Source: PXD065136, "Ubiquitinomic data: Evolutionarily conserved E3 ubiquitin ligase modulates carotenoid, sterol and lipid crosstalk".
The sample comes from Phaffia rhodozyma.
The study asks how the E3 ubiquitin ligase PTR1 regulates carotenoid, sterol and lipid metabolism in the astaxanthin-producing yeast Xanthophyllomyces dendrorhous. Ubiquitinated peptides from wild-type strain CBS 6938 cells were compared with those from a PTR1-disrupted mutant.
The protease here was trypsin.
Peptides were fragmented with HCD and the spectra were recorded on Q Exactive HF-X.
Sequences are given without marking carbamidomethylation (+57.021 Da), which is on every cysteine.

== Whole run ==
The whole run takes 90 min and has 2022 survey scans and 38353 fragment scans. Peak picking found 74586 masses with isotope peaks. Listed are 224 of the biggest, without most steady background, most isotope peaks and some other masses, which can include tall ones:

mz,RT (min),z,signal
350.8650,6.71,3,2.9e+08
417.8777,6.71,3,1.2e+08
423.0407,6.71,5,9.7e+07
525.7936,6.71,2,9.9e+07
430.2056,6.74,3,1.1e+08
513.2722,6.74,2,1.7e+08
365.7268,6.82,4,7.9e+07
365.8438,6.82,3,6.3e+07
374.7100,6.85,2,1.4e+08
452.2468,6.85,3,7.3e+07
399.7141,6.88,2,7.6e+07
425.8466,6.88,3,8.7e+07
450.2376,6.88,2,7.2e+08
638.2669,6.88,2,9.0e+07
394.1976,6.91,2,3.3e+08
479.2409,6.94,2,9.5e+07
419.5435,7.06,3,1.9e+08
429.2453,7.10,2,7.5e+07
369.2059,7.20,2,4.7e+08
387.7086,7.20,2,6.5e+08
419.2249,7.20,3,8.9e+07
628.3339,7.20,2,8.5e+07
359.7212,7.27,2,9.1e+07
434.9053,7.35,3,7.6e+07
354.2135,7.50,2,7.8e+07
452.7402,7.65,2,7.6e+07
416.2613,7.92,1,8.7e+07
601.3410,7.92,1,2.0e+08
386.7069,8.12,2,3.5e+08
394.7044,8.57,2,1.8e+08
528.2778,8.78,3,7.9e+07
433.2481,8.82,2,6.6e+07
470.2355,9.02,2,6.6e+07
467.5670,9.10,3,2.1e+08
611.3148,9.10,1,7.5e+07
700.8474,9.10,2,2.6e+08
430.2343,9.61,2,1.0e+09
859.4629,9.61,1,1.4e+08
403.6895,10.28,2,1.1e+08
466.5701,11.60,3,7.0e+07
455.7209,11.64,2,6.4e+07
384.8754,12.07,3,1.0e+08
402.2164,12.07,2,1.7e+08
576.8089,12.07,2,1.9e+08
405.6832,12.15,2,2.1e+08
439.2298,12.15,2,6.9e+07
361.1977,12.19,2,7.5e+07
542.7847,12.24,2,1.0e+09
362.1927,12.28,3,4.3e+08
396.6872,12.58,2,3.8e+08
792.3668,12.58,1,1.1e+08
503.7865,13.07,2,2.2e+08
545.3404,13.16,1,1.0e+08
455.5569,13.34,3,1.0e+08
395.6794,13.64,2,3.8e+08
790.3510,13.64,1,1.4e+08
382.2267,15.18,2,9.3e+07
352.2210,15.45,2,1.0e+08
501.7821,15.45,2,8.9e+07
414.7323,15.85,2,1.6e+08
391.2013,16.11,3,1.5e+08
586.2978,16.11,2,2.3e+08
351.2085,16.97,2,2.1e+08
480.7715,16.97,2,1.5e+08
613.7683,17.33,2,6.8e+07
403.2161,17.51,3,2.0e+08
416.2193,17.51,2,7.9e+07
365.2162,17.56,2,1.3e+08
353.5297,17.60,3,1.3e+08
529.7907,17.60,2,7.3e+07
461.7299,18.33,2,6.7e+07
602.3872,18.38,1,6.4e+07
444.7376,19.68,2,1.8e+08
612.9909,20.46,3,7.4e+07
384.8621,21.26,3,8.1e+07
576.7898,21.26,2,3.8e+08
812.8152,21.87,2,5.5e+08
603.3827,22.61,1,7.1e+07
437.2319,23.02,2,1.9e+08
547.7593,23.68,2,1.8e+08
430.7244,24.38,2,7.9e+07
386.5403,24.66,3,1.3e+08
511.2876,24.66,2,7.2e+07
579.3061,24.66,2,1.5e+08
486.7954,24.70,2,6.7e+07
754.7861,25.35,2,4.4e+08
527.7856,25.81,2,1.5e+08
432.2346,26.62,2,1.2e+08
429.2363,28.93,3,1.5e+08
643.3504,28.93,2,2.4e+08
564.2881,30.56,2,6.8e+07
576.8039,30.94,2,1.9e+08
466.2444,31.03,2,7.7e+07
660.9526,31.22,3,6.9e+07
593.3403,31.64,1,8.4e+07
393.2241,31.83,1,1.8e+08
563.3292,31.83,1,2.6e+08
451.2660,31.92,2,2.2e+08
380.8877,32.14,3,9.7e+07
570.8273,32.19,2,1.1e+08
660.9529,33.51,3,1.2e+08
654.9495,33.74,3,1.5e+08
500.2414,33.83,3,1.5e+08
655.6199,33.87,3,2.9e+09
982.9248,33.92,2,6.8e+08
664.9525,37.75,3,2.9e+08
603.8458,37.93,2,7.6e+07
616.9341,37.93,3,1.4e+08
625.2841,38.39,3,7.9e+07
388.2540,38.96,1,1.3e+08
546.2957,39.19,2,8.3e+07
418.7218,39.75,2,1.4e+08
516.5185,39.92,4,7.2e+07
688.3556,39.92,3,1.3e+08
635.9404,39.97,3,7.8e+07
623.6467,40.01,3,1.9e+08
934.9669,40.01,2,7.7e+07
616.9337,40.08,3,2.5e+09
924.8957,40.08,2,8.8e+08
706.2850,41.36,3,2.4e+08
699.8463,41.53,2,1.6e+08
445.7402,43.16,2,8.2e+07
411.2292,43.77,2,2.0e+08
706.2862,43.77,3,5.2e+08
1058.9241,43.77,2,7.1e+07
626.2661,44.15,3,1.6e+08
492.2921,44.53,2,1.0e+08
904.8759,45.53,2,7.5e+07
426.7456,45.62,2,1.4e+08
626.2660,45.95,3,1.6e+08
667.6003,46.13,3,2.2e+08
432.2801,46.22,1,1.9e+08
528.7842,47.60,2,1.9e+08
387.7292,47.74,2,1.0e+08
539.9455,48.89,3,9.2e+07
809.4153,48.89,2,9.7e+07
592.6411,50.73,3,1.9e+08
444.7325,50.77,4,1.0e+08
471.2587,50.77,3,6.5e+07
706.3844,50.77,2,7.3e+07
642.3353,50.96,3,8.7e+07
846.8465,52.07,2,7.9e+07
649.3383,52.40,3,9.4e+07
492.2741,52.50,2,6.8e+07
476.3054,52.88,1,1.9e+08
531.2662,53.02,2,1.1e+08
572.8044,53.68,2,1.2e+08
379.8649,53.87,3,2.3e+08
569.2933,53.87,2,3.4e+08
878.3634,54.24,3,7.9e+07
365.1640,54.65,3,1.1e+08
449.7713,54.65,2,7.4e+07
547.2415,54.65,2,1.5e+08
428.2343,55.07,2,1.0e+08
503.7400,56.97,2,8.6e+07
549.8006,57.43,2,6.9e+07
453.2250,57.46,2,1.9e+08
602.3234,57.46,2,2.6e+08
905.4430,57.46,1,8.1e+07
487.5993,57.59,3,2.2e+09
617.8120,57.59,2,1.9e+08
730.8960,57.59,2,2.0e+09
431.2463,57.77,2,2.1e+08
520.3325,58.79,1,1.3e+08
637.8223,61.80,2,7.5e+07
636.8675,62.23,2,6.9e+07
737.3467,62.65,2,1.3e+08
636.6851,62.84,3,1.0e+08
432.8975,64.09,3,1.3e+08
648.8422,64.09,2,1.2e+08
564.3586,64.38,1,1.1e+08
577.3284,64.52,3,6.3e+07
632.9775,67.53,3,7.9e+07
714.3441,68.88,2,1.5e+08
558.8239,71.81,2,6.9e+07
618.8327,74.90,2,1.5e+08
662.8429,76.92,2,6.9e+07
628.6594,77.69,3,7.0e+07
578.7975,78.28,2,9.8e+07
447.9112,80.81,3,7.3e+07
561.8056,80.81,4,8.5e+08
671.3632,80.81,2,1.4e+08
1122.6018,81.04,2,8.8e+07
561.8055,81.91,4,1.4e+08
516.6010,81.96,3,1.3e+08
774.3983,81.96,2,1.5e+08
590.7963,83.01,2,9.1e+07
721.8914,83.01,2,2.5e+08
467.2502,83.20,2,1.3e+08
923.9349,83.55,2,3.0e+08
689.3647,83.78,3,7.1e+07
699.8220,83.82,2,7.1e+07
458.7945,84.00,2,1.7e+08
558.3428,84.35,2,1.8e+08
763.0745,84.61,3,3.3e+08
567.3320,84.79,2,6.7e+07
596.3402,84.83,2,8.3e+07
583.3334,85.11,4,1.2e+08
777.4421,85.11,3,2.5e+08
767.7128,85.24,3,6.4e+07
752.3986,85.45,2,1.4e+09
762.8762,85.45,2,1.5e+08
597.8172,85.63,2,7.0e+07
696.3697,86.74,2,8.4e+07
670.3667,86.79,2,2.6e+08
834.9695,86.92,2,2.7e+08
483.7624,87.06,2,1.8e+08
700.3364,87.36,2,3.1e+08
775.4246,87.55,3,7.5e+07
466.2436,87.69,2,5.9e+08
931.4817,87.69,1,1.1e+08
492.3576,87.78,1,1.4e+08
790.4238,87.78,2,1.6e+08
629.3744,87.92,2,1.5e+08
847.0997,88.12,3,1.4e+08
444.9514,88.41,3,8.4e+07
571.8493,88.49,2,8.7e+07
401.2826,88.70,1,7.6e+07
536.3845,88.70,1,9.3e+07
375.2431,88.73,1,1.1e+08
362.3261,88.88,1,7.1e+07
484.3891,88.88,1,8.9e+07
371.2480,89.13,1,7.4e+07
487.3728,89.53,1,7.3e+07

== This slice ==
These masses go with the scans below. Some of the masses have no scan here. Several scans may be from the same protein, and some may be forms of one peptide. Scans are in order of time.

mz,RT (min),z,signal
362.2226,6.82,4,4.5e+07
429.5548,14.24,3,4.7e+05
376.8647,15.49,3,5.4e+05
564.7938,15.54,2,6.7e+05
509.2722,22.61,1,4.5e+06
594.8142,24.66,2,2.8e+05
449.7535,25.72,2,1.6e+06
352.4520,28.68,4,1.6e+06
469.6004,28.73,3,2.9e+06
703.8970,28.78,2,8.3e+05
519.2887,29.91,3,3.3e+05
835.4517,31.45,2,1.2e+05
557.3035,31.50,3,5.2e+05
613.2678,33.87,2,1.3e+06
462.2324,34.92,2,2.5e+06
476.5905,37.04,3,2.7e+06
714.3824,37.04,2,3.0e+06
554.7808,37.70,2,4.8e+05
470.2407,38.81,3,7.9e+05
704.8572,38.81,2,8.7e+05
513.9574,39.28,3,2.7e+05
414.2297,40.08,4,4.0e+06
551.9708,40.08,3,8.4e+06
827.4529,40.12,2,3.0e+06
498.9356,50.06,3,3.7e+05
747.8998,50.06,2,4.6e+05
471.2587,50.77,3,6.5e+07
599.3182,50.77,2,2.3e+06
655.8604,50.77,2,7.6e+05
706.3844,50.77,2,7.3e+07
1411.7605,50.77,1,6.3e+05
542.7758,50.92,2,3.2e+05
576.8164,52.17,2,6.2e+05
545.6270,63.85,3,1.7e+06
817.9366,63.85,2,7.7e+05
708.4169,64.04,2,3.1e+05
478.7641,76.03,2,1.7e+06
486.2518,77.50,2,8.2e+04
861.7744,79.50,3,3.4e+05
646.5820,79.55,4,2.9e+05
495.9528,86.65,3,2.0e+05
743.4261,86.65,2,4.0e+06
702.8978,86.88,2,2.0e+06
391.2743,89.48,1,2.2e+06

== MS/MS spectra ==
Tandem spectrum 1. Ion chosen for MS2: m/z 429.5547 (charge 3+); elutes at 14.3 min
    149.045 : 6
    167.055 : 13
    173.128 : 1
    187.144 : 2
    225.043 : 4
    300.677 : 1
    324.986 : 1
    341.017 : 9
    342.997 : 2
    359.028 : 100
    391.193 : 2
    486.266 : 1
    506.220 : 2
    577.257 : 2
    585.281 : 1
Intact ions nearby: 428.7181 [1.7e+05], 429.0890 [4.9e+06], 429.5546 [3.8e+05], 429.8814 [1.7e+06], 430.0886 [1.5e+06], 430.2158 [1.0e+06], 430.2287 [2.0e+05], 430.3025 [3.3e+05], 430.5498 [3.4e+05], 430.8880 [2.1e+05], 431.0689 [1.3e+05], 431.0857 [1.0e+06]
ID: SLSRPDHPYSK
Assignment confidence: 0.60
Labelled peaks: a2 173.128

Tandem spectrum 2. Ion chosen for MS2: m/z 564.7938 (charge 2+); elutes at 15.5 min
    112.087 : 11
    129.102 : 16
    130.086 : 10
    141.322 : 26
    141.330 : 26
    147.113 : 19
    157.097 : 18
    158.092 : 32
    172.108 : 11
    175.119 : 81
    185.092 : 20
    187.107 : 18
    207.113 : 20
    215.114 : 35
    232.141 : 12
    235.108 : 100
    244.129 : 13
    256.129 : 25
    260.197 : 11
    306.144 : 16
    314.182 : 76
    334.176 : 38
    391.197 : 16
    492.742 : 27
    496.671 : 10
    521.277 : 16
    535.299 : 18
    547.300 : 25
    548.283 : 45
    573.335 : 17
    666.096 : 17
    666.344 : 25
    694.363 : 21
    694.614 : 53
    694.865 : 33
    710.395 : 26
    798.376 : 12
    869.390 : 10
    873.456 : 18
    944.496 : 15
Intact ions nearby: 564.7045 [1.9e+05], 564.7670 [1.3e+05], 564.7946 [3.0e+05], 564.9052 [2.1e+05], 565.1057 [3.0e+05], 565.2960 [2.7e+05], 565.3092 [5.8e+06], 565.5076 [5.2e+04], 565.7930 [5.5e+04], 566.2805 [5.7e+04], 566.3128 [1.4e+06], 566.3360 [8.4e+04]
ID: SPAYHAQNIK
Assignment confidence: 0.99
Labelled peaks: y1-H2O 129.102 | y1-NH3 130.086 | y1 147.113 | a2 157.097 | b2 185.092 | b3 256.129 | y2 260.197 | y9(2+) 521.277 | y5 573.335 | y6 710.395 | b8 869.390 | y7 873.456 | y8 944.496

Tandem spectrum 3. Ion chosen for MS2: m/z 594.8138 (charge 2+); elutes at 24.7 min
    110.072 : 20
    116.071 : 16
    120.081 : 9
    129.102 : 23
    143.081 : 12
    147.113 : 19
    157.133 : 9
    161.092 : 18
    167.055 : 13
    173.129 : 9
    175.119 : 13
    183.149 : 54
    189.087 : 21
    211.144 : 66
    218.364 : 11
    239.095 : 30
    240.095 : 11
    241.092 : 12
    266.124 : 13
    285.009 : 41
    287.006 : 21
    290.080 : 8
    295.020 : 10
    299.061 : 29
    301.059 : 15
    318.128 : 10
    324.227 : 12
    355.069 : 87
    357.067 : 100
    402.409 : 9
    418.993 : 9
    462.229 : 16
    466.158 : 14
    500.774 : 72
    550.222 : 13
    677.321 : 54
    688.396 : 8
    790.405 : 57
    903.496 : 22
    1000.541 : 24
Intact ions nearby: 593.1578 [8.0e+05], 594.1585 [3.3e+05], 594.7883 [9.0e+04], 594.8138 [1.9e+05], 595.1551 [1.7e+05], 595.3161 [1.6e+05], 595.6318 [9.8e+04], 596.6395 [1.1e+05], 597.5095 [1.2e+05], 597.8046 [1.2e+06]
ID: STPLISQSNNK
Assignment confidence: 0.99
Labelled peaks: y1-H2O 129.102 | y1 147.113 | a2 161.092 | b2 189.087 | internal PLI 324.227 | y4 462.229 | y9(2+) 500.774 | y6 677.321 | y7 790.405 | y8 903.496 | y9 1000.541

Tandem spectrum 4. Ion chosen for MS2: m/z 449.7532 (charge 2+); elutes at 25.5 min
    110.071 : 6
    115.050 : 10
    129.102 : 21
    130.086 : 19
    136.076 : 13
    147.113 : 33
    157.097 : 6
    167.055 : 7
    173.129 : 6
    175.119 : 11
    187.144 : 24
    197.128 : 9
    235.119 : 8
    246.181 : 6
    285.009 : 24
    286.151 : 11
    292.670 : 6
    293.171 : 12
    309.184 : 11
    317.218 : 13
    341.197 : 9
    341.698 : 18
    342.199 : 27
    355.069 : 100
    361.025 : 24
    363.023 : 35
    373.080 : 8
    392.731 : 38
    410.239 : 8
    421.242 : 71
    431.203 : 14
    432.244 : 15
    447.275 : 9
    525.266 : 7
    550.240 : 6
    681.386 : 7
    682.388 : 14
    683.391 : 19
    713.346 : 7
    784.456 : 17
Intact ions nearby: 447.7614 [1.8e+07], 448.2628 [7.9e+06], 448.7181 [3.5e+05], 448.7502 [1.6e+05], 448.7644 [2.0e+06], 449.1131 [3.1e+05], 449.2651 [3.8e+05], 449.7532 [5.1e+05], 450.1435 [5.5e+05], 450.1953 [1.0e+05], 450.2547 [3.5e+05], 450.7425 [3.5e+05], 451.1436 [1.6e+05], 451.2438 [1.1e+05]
ID: [-17.0265]-QIK[+114.0429]DAVK
Assignment confidence: 0.90
Labelled peaks: y1-H2O 129.102 | y1-NH3 130.086 | y1 147.113 | a2 197.128 | y2 246.181 | y3 317.218 | y4 432.244

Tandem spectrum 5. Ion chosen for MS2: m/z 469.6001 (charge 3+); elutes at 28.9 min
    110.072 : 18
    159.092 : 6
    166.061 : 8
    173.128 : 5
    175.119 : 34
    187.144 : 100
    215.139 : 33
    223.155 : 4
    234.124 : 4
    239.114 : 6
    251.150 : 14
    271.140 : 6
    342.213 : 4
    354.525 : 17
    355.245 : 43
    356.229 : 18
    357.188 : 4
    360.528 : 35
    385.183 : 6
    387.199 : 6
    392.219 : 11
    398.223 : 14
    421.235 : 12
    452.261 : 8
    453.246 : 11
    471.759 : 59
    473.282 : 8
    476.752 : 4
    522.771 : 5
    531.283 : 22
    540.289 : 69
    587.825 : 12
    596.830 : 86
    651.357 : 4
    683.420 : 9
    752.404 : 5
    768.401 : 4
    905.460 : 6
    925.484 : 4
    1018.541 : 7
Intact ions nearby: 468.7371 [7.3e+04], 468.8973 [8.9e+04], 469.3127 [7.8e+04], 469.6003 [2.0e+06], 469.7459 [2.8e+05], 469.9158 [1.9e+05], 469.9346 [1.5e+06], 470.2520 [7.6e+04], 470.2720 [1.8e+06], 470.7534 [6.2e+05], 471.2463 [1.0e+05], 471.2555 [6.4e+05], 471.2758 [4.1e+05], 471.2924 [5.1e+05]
ID: TIIHTGQIRPDR
Assignment confidence: 0.98
Labelled peaks: imm. H 110.072 | y1 175.119 | a2 187.144 | b2 215.139 | internal IH-CO 223.155 | internal HT 239.114 | internal IH 251.150 | y9(3+) 360.528 | y3 387.199 | y10(3+) 398.223 | y7(2+) 421.235 | y8(2+) 471.759 | y9-H2O(2+) 531.283 | y9(2+) 540.289 | y10-H2O(2+) 587.825 | y10(2+) 596.830 | y8-NH3 925.484

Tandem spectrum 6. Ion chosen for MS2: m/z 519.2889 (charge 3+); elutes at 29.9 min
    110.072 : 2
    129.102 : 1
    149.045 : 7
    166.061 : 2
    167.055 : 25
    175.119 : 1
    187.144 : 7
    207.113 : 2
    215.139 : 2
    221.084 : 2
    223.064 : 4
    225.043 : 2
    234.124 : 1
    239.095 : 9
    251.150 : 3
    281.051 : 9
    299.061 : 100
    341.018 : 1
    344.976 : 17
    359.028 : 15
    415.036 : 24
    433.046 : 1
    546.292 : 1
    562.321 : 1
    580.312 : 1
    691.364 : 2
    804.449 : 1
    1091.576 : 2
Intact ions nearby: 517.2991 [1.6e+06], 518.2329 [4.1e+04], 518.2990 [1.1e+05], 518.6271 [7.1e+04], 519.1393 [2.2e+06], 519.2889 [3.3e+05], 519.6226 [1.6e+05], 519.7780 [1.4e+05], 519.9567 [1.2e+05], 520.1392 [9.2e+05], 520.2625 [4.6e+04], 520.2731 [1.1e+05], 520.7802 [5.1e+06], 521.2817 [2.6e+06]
ID: TIIHPLATESAM[+15.9949]KK
Assignment confidence: 0.60
Labelled peaks: imm. H 110.072 | y1-H2O 129.102 | a2 187.144 | b2 215.139 | y10(2+) 546.292 | y5 580.312 | y10 1091.576

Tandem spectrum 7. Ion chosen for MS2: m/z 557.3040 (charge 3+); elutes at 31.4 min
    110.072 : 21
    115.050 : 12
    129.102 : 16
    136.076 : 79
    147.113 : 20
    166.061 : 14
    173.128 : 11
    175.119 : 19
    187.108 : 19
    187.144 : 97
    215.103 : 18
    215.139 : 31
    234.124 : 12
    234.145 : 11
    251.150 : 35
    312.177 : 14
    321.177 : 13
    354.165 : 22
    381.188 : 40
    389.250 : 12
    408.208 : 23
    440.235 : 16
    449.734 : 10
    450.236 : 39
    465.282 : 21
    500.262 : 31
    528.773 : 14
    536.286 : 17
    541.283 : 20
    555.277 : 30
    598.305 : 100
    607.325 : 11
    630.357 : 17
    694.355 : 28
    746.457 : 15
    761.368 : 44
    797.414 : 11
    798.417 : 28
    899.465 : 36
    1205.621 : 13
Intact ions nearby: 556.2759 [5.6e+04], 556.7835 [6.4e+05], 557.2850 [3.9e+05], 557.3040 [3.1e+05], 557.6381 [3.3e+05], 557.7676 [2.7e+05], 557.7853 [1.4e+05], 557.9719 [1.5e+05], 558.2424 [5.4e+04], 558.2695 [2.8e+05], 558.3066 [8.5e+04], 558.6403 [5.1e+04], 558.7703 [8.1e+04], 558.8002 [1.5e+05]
ID: TIIHPLATESAM[+15.9949]K[+114.0429]K
Assignment confidence: 0.99
Labelled peaks: imm. H 110.072 | y1-H2O 129.102 | y1 147.113 | a2 187.144 | b2 215.139 | y2 389.250 | b4 465.282 | y3 536.286 | y4 607.325 | y5-CH4SO 630.357 | y5 694.355 | b7 746.457 | y10 1205.621

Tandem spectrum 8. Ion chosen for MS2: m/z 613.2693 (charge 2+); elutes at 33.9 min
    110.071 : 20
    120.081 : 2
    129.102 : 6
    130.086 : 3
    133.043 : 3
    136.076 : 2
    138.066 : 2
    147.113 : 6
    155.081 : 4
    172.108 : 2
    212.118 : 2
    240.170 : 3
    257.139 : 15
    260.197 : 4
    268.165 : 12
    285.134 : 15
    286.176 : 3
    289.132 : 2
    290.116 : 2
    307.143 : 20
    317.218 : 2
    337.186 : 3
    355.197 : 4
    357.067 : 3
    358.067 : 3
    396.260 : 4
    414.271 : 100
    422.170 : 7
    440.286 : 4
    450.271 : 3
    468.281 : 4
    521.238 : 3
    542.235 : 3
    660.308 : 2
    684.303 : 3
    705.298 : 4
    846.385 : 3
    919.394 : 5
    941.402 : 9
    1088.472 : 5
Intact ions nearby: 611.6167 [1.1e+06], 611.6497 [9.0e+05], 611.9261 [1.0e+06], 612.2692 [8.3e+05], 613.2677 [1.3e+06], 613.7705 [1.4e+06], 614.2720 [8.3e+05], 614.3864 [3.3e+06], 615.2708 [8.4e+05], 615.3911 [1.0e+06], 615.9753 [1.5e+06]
ID: HFGAEYVDCK
Assignment confidence: 0.99
Labelled peaks: imm. H 110.071 | imm. F 120.081 | y1-H2O 129.102 | y1-NH3 130.086 | imm. C(cam) 133.043 | imm. Y 136.076 | y1 147.113 | a2 257.139 | b2 285.134 | y2-H2O 289.132 | y2-NH3 290.116 | y2 307.143 | y3 422.170 | y4 521.238 | b5 542.235 | y5 684.303 | b6 705.298 | b8 919.394 | y8 941.402 | y9 1088.472

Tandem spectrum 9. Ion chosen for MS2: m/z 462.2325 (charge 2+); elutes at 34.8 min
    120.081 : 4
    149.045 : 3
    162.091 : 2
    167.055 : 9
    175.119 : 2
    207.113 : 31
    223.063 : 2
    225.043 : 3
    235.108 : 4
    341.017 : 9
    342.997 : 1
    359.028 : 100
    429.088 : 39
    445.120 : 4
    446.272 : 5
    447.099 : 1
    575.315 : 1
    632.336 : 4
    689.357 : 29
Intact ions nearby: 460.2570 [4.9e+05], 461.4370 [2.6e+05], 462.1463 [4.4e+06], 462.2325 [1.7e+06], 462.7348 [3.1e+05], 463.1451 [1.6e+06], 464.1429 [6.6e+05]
ID: SFGGEGLTR
Assignment confidence: 0.99
Labelled peaks: imm. F 120.081 | y1 175.119 | a2 207.113 | b2 235.108 | y4 446.272 | y5 575.315 | y6 632.336 | y7 689.357

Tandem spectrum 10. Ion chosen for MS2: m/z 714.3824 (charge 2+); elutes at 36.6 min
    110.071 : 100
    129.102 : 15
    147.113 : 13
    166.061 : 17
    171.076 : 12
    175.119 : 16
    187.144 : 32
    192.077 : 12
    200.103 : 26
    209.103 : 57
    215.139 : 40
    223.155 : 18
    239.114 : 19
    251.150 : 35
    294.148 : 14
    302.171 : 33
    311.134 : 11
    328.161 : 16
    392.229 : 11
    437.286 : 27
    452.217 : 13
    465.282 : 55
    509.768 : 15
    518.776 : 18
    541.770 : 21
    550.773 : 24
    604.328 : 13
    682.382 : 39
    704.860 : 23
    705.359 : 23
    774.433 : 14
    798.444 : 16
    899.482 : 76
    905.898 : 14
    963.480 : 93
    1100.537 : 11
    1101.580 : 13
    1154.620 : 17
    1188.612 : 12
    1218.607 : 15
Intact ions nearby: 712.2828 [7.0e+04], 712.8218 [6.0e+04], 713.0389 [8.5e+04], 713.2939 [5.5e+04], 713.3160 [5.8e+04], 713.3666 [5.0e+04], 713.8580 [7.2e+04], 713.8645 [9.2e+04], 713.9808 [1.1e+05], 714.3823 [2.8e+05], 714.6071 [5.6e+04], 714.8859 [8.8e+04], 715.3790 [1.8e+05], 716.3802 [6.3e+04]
Compared with scan 7, this peptide measures about 242.14 Da lighter. Recurring here: scan 7's b2, b4 and y1. Moved by the same mass: scan 7's y3 to 294.148 (y2 here), y5 to 452.217 (y4 here), y10 to 963.480 (y9 here).
ID: TIIHPLATESAM[+15.9949]K
Assignment confidence: 0.99
Labelled peaks: imm. H 110.071 | y1-H2O 129.102 | y1 147.113 | a2 187.144 | b2 215.139 | y2 294.148 | a4 437.286 | y4 452.217 | b4 465.282 | y10-CH4SO(2+) 518.776 | y10-H2O(2+) 541.770 | y10(2+) 550.773 | precursor-CH4SO(2+) 682.382 | y9-CH4SO 899.482 | y9 963.480 | y10 1100.537

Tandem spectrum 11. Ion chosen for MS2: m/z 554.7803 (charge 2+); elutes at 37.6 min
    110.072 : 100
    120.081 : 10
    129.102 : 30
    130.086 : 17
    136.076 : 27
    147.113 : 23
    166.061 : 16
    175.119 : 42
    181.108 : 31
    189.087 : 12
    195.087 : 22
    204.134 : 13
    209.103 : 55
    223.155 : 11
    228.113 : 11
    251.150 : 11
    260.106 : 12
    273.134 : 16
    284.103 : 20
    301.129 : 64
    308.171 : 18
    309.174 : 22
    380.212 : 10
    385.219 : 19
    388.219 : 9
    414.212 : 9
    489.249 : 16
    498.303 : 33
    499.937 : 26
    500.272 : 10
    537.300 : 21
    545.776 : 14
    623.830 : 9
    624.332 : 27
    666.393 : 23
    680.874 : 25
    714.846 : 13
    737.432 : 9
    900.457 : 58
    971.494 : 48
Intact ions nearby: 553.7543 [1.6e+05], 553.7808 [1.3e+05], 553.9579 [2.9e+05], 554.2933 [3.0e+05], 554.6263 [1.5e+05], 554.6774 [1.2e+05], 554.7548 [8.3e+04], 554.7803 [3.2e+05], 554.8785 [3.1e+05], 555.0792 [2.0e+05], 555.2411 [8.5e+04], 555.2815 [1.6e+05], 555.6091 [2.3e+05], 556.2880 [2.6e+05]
ID: HAGTSFGYIR
Assignment confidence: 0.65
Labelled peaks: imm. H 110.072 | imm. F 120.081 | imm. Y 136.076 | y1 175.119 | a2 181.108 | internal TS 189.087 | b2 209.103 | precursor-H2O(2+) 545.776 | y8 900.457 | y9 971.494

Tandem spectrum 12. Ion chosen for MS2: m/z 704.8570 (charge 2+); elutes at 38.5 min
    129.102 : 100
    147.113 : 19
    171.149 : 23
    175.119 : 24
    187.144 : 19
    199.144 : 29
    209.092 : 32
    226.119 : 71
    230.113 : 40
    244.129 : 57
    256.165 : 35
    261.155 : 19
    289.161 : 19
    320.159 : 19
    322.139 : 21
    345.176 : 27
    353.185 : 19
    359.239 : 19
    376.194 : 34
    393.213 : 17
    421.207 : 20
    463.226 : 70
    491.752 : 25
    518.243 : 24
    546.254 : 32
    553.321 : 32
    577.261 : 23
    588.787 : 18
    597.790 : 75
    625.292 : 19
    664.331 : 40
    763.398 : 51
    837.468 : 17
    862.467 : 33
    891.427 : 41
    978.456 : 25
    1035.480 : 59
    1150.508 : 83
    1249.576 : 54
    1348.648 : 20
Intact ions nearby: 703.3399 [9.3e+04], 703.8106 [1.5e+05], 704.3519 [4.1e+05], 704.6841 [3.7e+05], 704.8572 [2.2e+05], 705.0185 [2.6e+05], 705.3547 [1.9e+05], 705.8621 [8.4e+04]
ID: LTPDHDALDVANK
Assignment confidence: 0.90
Labelled peaks: y1-H2O 129.102 | y1 147.113 | a2 187.144 | y2-NH3 244.129 | y2 261.155 | y9(2+) 491.752 | y11-H2O(2+) 588.787 | y11(2+) 597.790 | b9 978.456

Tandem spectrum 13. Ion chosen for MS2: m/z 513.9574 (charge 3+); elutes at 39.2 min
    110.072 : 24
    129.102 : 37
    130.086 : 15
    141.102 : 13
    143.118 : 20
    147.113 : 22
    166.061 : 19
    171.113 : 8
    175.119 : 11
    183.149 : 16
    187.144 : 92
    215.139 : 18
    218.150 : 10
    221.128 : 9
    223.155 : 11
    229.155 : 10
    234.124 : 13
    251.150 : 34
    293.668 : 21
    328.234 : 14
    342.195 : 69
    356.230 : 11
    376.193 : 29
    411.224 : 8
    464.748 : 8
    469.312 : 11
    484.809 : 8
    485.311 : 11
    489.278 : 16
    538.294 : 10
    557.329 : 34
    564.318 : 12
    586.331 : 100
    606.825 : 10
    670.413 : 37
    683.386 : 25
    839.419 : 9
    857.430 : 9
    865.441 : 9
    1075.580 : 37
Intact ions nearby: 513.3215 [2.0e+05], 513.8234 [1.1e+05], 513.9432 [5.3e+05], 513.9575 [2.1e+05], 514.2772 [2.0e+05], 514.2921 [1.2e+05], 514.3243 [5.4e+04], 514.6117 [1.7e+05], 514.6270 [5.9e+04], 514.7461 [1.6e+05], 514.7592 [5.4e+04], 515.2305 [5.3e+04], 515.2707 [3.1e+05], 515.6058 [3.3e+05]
Relative to scan 10, the neutral mass is about 112.10 Da heavier. Recurring here: scan 10's b2 and y1. Shifted by that mass, divided by the ion's charge: scan 10's y4 to 564.318 (y5 here), y9 to 1075.580 (y10 here), y10(2+) to 606.825 (y11(2+) here).
ID: TIIHPLATESAMKK
Assignment confidence: 0.90
Labelled peaks: imm. H 110.072 | y1-H2O 129.102 | y1-NH3 130.086 | y1 147.113 | a2 187.144 | b2 215.139 | y10(2+) 538.294 | y5 564.318 | y11(2+) 606.825 | y8 865.441 | y10 1075.580

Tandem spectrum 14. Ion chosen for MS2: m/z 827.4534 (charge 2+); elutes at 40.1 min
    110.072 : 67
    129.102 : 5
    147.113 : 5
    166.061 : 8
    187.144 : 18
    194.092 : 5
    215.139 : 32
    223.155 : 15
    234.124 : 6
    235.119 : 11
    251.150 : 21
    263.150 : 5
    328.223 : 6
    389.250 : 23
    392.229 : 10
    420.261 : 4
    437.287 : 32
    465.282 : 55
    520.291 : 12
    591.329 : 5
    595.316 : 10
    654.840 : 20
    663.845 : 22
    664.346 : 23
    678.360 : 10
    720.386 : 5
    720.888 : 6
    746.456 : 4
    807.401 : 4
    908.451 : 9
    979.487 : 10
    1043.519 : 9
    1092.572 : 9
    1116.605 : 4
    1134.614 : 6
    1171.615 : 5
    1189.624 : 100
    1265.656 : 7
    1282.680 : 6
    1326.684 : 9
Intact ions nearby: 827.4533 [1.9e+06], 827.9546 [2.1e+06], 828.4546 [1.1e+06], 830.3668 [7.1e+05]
Compared with scan 7, this peptide measures about 16.00 Da lighter. Shared peaks include scan 7's b2, b4, b7, y1 and y2. Shifted by that mass: that scan's y3 to 520.291, y4 to 591.329, y5 to 678.360, y10 to 1189.624.
ID: TIIHPLATESAMK[+114.0429]K
Assignment confidence: 0.99
Labelled peaks: imm. H 110.072 | y1-H2O 129.102 | y1 147.113 | a2 187.144 | b2 215.139 | internal IH-CO 223.155 | internal HP 235.119 | internal IH 251.150 | b3 328.223 | y2 389.250 | a4 437.287 | b4 465.282 | y3 520.291 | y4 591.329 | y10(2+) 595.316 | y11-H2O(2+) 654.840 | y11(2+) 663.845 | y11(2+) M+1 664.346 | y5 678.360 | y12(2+) 720.386 | y12(2+) M+1 720.888 | b7 746.456 | y6 807.401 | y7 908.451 | y8 979.487 | y9 1092.572 | b11-H2O 1116.605 | b11 1134.614 | y10-H2O 1171.615 | y10 1189.624 | b12 1265.656 | y11 1326.684

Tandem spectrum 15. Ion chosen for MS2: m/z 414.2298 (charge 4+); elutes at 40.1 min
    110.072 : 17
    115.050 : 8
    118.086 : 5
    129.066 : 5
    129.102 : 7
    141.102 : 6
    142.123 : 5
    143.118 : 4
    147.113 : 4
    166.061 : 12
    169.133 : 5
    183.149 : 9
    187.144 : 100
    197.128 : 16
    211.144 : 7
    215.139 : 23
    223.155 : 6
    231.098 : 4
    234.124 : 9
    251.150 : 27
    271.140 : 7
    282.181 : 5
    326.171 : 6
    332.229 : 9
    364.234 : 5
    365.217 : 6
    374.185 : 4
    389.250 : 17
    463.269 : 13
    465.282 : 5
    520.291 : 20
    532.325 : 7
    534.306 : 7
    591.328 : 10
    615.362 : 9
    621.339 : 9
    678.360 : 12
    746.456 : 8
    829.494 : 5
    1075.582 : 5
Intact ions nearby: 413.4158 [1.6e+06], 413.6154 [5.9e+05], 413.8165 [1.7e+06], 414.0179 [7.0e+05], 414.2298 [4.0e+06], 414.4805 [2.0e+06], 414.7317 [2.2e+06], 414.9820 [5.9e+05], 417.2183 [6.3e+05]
The same neutral mass as scan 14, at another charge and at about the same time. Recurring here: scan 14's b2, b4, b7, y1, y2, y3, y4 and y5.
ID: TIIHPLATESAMK[+114.0429]K
Assignment confidence: 0.99
Labelled peaks: imm. H 110.072 | y1-H2O 129.102 | y1 147.113 | internal PL-CO 183.149 | a2 187.144 | b2-H2O 197.128 | internal PL 211.144 | b2 215.139 | internal IH-CO 223.155 | internal TE 231.098 | internal IH 251.150 | internal PLA 282.181 | internal IIH 364.234 | internal MK[+114.0429] 374.185 | y2 389.250 | b4 465.282 | y3 520.291 | y4 591.328 | y5 678.360 | b7 746.456 | b8-H2O 829.494

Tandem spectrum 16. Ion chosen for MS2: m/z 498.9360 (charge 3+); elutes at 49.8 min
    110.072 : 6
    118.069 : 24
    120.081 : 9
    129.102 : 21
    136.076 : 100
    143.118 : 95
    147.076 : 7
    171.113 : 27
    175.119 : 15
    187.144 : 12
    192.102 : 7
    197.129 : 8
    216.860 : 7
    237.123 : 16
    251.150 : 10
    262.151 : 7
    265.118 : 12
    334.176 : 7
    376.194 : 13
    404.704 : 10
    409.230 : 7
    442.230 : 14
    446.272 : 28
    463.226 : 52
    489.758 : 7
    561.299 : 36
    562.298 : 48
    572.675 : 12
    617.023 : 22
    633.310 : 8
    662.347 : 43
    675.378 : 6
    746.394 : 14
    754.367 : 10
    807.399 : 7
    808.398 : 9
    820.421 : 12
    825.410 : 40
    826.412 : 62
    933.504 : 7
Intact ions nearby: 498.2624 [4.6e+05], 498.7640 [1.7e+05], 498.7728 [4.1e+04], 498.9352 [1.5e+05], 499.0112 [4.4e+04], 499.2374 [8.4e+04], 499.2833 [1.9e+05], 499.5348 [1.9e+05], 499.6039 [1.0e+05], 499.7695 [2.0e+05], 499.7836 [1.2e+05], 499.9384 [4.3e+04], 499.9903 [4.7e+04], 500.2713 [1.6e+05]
ID: TKEQLGYLVSSGGR
Assignment confidence: 0.90
Labelled peaks: imm. Y 136.076 | y1 175.119 | internal LGY 334.176 | y4 376.194 | y5 463.226 | y6 562.298 | y7 675.378 | b7 820.421 | b8 933.504

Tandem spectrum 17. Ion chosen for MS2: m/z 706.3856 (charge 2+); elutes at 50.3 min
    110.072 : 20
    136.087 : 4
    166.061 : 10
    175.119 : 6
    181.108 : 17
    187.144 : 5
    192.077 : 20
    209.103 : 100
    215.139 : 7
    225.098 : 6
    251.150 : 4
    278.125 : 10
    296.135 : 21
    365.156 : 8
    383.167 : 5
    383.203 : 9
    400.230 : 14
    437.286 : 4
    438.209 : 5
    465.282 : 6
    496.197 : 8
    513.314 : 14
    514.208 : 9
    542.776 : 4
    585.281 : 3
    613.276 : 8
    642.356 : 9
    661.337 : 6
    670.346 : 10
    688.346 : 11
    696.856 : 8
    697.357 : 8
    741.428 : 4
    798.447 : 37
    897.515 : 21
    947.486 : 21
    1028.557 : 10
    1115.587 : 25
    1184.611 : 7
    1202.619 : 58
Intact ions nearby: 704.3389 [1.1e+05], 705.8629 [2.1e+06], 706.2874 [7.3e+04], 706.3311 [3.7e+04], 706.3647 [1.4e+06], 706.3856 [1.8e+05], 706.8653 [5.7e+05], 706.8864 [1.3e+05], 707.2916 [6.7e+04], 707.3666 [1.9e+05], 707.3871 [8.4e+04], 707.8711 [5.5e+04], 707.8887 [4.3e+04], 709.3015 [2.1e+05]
Compared with scan 10, this peptide measures about 15.99 Da lighter. Recurring here: scan 10's b2 and b4. Moved by the same mass, divided by the ion's charge: that scan's y9 to 947.486, y10(2+) to 542.776.
ID: TIIHPLATESAMK
Assignment confidence: 0.90
Labelled peaks: imm. H 110.072 | a2 187.144 | b2 215.139 | a4 437.286 | b4 465.282 | y10(2+) 542.776 | y9 947.486
Likely interfering peptide: AHSSMVGVELPQR [z=2] - y1 175.119 | b2 209.103 | b3 296.135 | b4 383.167 | y3 400.230 | y4 513.314 | b5 514.208 | b6 613.276 | y5 642.356 | y6 741.428 | y7 798.447 | y8 897.515 | y9 1028.557 | y10 1115.587 | y11 1202.619

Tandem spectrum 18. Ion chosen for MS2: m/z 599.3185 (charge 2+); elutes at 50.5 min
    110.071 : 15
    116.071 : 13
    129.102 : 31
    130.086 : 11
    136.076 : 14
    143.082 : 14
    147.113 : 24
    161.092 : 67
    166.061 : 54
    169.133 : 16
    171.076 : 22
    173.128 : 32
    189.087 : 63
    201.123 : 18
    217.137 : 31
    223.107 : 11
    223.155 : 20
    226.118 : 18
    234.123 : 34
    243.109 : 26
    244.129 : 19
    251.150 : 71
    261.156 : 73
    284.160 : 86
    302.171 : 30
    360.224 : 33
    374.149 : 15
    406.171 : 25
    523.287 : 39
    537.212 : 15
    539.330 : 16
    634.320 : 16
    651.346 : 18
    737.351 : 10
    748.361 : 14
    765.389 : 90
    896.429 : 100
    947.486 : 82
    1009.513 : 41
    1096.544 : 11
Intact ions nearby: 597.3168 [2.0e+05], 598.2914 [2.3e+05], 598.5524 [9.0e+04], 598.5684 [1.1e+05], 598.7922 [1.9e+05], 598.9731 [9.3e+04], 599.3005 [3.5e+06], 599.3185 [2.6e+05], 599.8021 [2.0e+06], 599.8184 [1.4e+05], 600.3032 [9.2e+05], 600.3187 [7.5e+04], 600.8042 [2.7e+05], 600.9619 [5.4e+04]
ID: IHPLATESAMK
Assignment confidence: 0.75
Labelled peaks: imm. H 110.071 | y1-H2O 129.102 | y1-NH3 130.086 | y1 147.113 | a2 223.155 | b2 251.150 | y7 737.351 | y9 947.486

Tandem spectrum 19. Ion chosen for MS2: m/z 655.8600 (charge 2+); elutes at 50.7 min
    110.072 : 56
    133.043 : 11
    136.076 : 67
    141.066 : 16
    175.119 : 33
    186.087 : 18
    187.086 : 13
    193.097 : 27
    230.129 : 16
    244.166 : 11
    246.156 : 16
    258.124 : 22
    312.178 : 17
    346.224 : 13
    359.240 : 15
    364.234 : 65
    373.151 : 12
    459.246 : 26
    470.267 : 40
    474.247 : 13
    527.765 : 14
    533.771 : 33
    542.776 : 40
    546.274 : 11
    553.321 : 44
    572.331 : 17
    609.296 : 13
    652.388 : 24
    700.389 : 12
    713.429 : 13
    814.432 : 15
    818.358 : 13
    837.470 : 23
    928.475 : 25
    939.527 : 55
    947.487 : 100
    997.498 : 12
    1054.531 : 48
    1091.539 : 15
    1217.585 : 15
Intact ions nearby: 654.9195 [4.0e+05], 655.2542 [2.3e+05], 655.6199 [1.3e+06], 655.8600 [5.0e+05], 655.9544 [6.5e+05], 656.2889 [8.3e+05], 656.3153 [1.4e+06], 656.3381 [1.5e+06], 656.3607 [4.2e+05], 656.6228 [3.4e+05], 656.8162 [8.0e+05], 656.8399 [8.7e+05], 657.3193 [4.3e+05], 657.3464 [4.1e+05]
ID: IIHPLATESAMK
Assignment confidence: 0.45
Labelled peaks: imm. H 110.072 | b3-H2O 346.224 | b3 364.234 | y9(2+) 474.247 | y10-H2O(2+) 533.771 | y10(2+) 542.776 | y9 947.487

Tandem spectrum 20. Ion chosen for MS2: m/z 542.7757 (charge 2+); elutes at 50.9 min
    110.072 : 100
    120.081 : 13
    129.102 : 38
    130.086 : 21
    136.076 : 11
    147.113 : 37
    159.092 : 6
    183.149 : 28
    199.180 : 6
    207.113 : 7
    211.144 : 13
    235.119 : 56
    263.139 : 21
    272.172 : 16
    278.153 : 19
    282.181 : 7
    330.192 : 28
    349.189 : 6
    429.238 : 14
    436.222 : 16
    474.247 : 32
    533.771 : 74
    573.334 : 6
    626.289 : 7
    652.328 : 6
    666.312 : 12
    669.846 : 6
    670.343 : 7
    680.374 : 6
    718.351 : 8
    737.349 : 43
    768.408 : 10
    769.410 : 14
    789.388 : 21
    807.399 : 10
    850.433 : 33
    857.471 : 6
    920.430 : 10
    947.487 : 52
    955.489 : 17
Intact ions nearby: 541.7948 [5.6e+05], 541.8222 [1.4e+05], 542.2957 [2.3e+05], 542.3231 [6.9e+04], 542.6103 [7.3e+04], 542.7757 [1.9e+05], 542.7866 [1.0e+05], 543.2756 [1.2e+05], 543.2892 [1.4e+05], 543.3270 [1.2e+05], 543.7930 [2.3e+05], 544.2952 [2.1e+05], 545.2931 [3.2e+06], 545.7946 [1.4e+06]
ID: HPLATESAMK
Assignment confidence: 0.99
Labelled peaks: imm. H 110.072 | y1-H2O 129.102 | y1-NH3 130.086 | y1 147.113 | internal PL-CO 183.149 | internal PL 211.144 | b2 235.119 | y2 278.153 | internal PLA 282.181 | b3-H2O 330.192 | y3 349.189 | y4 436.222 | y9(2+) 474.247 | precursor-H2O(2+) 533.771 | y6 666.312 | b7-H2O 718.351 | y7 737.349 | b8-H2O 789.388 | b8 807.399 | y8 850.433 | b9-H2O 920.430 | y9 947.487

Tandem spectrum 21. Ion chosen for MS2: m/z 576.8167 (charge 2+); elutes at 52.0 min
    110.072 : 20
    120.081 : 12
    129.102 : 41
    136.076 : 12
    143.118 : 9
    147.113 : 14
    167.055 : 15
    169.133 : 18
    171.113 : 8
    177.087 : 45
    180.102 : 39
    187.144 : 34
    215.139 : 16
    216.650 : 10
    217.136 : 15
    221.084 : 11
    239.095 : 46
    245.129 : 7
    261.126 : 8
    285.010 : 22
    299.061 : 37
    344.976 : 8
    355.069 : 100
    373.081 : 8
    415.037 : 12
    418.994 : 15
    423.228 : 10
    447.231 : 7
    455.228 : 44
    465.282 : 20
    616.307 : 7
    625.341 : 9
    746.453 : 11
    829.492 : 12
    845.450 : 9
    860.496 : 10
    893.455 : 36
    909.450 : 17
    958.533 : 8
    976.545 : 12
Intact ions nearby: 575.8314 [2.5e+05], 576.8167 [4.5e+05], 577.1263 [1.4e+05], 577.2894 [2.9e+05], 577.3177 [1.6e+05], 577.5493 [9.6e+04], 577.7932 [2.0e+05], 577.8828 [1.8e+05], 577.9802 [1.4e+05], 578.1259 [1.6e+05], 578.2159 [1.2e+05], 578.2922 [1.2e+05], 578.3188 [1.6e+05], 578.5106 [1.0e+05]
Against scan 10, this peptide measures about 275.13 Da lighter. Recurring here: that scan's b2 and b4. Moved by the same mass: scan 10's y4 to 177.087 (y2 here).
ID: TIIHPLATESA
Assignment confidence: 0.80
Labelled peaks: imm. H 110.072 | y2 177.087 | a2 187.144 | b2 215.139 | b4 465.282 | b7 746.453 | b8-H2O 829.492 | b9-H2O 958.533 | b9 976.545

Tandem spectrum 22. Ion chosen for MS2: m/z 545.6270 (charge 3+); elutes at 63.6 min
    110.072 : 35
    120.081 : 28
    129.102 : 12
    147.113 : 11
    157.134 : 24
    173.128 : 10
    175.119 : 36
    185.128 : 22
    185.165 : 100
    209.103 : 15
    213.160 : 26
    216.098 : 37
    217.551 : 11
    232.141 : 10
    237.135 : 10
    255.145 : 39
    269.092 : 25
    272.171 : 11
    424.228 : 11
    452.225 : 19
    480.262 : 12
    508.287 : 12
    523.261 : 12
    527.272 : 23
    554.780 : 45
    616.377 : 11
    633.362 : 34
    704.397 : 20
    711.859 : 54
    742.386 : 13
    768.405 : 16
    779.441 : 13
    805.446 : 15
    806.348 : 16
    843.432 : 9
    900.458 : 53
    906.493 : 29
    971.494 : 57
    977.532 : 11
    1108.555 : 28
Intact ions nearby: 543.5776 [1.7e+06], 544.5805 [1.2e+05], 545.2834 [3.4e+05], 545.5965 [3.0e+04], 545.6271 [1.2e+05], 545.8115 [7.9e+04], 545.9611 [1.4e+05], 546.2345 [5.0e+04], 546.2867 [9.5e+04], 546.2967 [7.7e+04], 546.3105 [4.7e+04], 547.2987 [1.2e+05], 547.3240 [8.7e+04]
ID: VLSQVHAGTSFGYIR
Assignment confidence: 0.99
Labelled peaks: imm. H 110.072 | imm. F 120.081 | y1 175.119 | a2 185.165 | internal HA 209.103 | b2 213.160 | internal SQ 216.098 | internal VH 237.135 | internal SQVH 452.225 | y4 508.287 | y10(2+) 554.780 | y13(2+) 711.859 | y6 742.386 | y14(2+) 768.405 | y7 843.432 | y8 900.458 | y9 971.494 | y10 1108.555

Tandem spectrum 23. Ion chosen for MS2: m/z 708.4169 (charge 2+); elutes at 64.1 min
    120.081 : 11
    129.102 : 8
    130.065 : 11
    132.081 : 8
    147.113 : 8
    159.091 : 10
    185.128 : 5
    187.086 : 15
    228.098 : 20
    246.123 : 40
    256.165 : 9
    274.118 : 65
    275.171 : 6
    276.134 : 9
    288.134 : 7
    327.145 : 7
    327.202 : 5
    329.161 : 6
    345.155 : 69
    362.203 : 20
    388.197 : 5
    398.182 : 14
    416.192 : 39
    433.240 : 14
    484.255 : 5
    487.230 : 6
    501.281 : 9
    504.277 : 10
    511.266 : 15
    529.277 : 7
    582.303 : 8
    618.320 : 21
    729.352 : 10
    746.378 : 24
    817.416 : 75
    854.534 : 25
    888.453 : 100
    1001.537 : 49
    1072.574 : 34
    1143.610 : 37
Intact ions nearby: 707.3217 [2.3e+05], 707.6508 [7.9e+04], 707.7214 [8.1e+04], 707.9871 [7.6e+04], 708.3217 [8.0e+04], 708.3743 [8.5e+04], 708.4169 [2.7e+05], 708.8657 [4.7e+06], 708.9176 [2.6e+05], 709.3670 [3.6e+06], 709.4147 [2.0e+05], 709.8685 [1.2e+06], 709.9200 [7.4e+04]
ID: GTFQKPVVEIGIK
Assignment confidence: 0.50
Labelled peaks: imm. F 120.081 | y1-H2O 129.102 | y1 147.113 | b3-H2O 288.134 | b4-H2O 416.192 | y8 854.534

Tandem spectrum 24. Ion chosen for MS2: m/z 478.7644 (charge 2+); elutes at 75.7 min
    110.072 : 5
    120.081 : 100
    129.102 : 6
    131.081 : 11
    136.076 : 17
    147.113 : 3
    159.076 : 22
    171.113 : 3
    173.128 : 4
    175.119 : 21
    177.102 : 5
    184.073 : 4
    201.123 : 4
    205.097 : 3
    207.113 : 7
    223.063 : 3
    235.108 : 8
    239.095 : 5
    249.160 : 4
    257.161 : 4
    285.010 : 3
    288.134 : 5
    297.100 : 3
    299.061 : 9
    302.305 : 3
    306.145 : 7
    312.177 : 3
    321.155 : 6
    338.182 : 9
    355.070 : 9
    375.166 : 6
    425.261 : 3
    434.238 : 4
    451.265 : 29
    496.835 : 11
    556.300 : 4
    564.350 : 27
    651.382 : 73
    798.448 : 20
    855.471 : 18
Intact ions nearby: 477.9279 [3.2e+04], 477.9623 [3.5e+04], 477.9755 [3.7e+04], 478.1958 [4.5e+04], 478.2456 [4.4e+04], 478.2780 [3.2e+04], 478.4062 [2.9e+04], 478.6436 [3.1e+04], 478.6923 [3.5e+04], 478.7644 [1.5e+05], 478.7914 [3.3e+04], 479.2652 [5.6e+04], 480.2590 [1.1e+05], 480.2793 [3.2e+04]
ID: TGFSILYR
Assignment confidence: 0.99
Labelled peaks: imm. F 120.081 | a2 131.081 | imm. Y 136.076 | b2 159.076 | internal SI-CO 173.128 | y1 175.119 | internal GF-CO 177.102 | internal SI 201.123 | internal GF 205.097 | internal FS-CO 207.113 | internal FS 235.108 | b3-H2O 288.134 | b3 306.145 | y2-NH3 321.155 | y2 338.182 | b4-H2O 375.166 | y3-NH3 434.238 | y3 451.265 | y4 564.350 | y5 651.382 | y6 798.448 | y7 855.471

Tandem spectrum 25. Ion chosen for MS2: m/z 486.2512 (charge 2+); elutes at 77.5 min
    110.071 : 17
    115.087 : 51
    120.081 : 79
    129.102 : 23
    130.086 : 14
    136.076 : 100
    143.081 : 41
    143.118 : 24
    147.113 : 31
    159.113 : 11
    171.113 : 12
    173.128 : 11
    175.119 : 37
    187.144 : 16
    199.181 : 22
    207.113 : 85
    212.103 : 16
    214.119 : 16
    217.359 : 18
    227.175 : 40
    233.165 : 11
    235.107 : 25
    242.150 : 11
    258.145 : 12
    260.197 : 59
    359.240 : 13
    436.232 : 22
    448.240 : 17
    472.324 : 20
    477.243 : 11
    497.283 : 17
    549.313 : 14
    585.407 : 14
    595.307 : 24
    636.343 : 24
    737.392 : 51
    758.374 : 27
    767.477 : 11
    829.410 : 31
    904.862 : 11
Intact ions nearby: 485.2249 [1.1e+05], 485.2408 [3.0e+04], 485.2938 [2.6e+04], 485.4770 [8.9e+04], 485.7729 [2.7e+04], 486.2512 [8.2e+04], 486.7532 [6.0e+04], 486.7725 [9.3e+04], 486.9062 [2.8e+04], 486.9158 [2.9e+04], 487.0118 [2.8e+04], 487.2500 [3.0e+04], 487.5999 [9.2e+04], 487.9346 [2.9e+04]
ID: SFTSLFNR
Assignment confidence: 0.98
Labelled peaks: imm. F 120.081 | y1 175.119 | a2 207.113 | b2 235.107 | y3 436.232 | precursor-H2O(2+) 477.243 | y4 549.313 | y5 636.343 | y6 737.392

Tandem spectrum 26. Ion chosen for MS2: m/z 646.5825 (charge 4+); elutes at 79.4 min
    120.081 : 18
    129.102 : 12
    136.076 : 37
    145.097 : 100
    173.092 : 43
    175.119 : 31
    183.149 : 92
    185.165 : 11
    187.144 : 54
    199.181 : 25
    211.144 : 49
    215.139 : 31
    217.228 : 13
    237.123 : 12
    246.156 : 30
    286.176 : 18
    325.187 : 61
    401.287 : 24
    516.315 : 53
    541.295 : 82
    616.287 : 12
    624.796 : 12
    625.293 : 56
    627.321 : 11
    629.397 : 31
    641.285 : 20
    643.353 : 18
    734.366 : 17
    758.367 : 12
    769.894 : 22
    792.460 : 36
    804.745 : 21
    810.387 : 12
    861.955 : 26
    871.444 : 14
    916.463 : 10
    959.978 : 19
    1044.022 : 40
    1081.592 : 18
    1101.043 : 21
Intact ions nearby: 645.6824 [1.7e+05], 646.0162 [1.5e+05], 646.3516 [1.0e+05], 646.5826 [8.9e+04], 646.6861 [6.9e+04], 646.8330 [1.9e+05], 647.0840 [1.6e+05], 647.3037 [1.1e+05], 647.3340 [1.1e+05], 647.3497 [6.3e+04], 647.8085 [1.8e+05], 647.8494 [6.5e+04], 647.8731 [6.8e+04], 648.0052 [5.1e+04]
ID: TAPINPASSTEKHEEAQYLDLIR
Assignment confidence: 0.90
Labelled peaks: imm. Y 136.076 | a2 145.097 | b2 173.092 | y1 175.119 | internal PIN 325.187 | y3 401.287 | y4 516.315 | y5 629.397 | y19(3+) 734.366 | y6 792.460 | y15(2+) 916.463 | y16(2+) 959.978 | y18(2+) 1044.022 | y19(2+) 1101.043

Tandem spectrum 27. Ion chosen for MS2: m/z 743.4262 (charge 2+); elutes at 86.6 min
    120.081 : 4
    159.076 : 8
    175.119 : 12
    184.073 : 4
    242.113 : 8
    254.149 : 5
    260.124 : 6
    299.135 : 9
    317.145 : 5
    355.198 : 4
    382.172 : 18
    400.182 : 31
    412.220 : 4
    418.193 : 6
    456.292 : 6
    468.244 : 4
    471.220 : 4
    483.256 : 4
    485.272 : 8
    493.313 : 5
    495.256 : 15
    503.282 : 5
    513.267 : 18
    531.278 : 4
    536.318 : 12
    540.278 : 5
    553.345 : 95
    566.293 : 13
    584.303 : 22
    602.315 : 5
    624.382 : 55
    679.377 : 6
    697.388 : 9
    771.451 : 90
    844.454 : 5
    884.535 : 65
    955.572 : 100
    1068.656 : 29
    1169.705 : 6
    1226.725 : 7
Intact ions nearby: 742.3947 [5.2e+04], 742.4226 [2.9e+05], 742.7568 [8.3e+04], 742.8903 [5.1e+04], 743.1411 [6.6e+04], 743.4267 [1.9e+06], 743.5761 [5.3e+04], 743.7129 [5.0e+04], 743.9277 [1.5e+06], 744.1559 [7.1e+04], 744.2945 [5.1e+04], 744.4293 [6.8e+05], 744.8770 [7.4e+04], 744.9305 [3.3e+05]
ID: TGTGTIALFAPPALR
Assignment confidence: 0.99
Labelled peaks: imm. F 120.081 | b2 159.076 | y1 175.119 | b3-H2O 242.113 | b3 260.124 | b4-H2O 299.135 | b4 317.145 | b5-H2O 400.182 | b5 418.193 | y4 456.292 | a6 503.282 | b6-H2O 513.267 | b6 531.278 | y5-NH3 536.318 | y5 553.345 | b7-H2O 584.303 | b7 602.315 | y6 624.382 | b8-H2O 697.388 | y7 771.451 | b9-H2O 844.454 | y8 884.535 | y9 955.572 | y10 1068.656 | y11 1169.705 | y12 1226.725

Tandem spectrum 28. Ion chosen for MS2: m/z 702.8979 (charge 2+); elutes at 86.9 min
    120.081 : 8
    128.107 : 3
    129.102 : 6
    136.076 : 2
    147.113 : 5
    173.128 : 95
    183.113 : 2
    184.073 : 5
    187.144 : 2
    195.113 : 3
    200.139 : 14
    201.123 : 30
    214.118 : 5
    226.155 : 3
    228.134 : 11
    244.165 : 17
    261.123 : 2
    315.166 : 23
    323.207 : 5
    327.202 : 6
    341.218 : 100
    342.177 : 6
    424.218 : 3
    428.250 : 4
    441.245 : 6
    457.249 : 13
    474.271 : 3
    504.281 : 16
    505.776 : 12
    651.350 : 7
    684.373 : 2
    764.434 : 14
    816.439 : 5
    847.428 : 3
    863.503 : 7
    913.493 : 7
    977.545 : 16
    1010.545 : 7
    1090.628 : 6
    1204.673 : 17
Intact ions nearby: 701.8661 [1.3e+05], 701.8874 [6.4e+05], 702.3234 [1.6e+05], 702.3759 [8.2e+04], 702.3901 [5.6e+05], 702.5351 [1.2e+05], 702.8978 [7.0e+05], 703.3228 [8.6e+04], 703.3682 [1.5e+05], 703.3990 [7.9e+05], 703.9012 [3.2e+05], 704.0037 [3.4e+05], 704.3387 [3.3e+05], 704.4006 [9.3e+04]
ID: TVNLNVLFYPPK
Assignment confidence: 0.99
Labelled peaks: imm. F 120.081 | y1-H2O 129.102 | imm. Y 136.076 | y1 147.113 | a2 173.128 | b2-H2O 183.113 | internal PP 195.113 | internal NL-CO 200.139 | b2 201.123 | internal VN 214.118 | y2-H2O 226.155 | internal NL 228.134 | y2 244.165 | internal YP 261.123 | b3 315.166 | y3-H2O 323.207 | internal VNL 327.202 | y3 341.218 | internal NLN 342.177 | b4 428.250 | internal VNLN 441.245 | internal NVLF 474.271 | y4 504.281 | y5 651.350 | y6 764.434 | y7 863.503 | y8 977.545 | y9 1090.628 | y10 1204.673

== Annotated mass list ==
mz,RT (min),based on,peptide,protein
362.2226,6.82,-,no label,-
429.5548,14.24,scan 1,SLSRPDHPYSK (uncertain),"Related to ste23-metalloprotease involved in a-factor processing (A0A0F7SHE7), if the peptide is right"
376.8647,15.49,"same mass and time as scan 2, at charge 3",SPAYHAQNIK,Dipeptidyl aminopeptidase (A0A0F7SLK7)
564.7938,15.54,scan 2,SPAYHAQNIK,Dipeptidyl aminopeptidase (A0A0F7SLK7)
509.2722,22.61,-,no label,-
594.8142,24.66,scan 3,STPLISQSNNK,Related to ste23-metalloprotease involved in a-factor processing (A0A0F7SHE7)
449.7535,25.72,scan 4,[-17.0265]-QIK[+114.0429]DAVK,60s ribosomal protein l25 (A0A0F7SFU4)
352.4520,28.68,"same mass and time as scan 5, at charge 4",TIIHTGQIRPDR,thymidylate synthase (A0A0F7SIL4)
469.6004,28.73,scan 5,TIIHTGQIRPDR,thymidylate synthase (A0A0F7SIL4)
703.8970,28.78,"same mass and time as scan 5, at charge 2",TIIHTGQIRPDR,thymidylate synthase (A0A0F7SIL4)
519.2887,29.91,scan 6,TIIHPLATESAM[+15.9949]KK (uncertain),"60s ribosomal protein l25 (A0A0F7SFU4), if the peptide is right"
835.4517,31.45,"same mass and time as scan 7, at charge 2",TIIHPLATESAM[+15.9949]K[+114.0429]K,60s ribosomal protein l25 (A0A0F7SFU4)
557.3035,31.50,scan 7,TIIHPLATESAM[+15.9949]K[+114.0429]K,60s ribosomal protein l25 (A0A0F7SFU4)
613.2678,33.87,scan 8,HFGAEYVDCK,thymidylate synthase (A0A0F7SIL4)
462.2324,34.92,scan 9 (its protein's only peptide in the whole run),SFGGEGLTR,Uncharacterized protein (A0A0F7SKP0) (rests on one peptide)
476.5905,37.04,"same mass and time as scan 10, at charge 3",TIIHPLATESAM[+15.9949]K,60s ribosomal protein l25 (A0A0F7SFU4)
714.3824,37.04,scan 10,TIIHPLATESAM[+15.9949]K,60s ribosomal protein l25 (A0A0F7SFU4)
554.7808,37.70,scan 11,HAGTSFGYIR (uncertain),"Thioredoxin/protein disulfide isomerase (A0A0F7SNG8), if the peptide is right"
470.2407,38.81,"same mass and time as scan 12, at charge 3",LTPDHDALDVANK,60s ribosomal protein l25 (A0A0F7SFU4)
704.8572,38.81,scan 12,LTPDHDALDVANK,60s ribosomal protein l25 (A0A0F7SFU4)
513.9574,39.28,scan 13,TIIHPLATESAMKK,60s ribosomal protein l25 (A0A0F7SFU4)
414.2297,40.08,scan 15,TIIHPLATESAMK[+114.0429]K,60s ribosomal protein l25 (A0A0F7SFU4)
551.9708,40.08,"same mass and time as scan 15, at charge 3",TIIHPLATESAMK[+114.0429]K,60s ribosomal protein l25 (A0A0F7SFU4)
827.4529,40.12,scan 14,TIIHPLATESAMK[+114.0429]K,60s ribosomal protein l25 (A0A0F7SFU4)
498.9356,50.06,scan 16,TKEQLGYLVSSGGR,Related to ste23-metalloprotease involved in a-factor processing (A0A0F7SHE7)
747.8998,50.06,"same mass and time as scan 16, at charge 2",TKEQLGYLVSSGGR,Related to ste23-metalloprotease involved in a-factor processing (A0A0F7SHE7)
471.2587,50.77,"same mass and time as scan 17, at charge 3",TIIHPLATESAMK,60s ribosomal protein l25 (A0A0F7SFU4)
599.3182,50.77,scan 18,IHPLATESAMK (uncertain),"60s ribosomal protein l25 (A0A0F7SFU4), if the peptide is right"
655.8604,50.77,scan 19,IIHPLATESAMK (only a guess),"60s ribosomal protein l25 (A0A0F7SFU4), if the peptide is right"
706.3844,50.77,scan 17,TIIHPLATESAMK,60s ribosomal protein l25 (A0A0F7SFU4)
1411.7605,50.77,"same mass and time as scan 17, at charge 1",TIIHPLATESAMK,60s ribosomal protein l25 (A0A0F7SFU4)
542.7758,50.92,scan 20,HPLATESAMK,60s ribosomal protein l25 (A0A0F7SFU4)
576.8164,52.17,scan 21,TIIHPLATESA (uncertain),"60s ribosomal protein l25 (A0A0F7SFU4), if the peptide is right"
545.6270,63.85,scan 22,VLSQVHAGTSFGYIR,Thioredoxin/protein disulfide isomerase (A0A0F7SNG8)
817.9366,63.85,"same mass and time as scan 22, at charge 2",VLSQVHAGTSFGYIR,Thioredoxin/protein disulfide isomerase (A0A0F7SNG8)
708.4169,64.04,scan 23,GTFQKPVVEIGIK (only a guess),"Thioredoxin/protein disulfide isomerase (A0A0F7SNG8), if the peptide is right"
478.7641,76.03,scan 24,TGFSILYR,Dipeptidyl aminopeptidase (A0A0F7SLK7)
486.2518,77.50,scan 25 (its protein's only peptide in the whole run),SFTSLFNR,HSP20-like chaperone (A0A0F7SX35) (rests on one peptide)
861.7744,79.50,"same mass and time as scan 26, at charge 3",TAPINPASSTEKHEEAQYLDLIR,thymidylate synthase (A0A0F7SIL4)
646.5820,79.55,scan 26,TAPINPASSTEKHEEAQYLDLIR,thymidylate synthase (A0A0F7SIL4)
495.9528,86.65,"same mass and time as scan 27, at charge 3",TGTGTIALFAPPALR,thymidylate synthase (A0A0F7SIL4)
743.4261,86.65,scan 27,TGTGTIALFAPPALR,thymidylate synthase (A0A0F7SIL4)
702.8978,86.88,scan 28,TVNLNVLFYPPK,Dipeptidyl aminopeptidase (A0A0F7SLK7)
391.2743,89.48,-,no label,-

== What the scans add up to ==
- Scans 2, 24 and 28: 3 peptides of Dipeptidyl aminopeptidase (A0A0F7SLK7, Phaffia rhodozyma). These scans cover residues 259-266, 417-428 and 590-599 of its 666 residues.
- Scans 3 and 16: 2 peptides of Related to ste23-metalloprotease involved in a-factor processing (A0A0F7SHE7, Phaffia rhodozyma). These scans cover residues 22-32 and 863-876 of its 1067 residues. Scan 1 may belong here too.
- Scans 4, 7, 10, 12, 13, 14, 15, 17 and 20: 5 peptides of 60s ribosomal protein l25 (A0A0F7SFU4, Phaffia rhodozyma). These scans cover residues 75-88, 107-113 and 139-151 of its 155 residues. Scans 6, 18, 19 and 21 may belong here too.
- Scans 5, 8, 26 and 27: 4 peptides of thymidylate synthase (A0A0F7SIL4, Phaffia rhodozyma). These scans cover residues 2-51 and 129-138 of its 314 residues.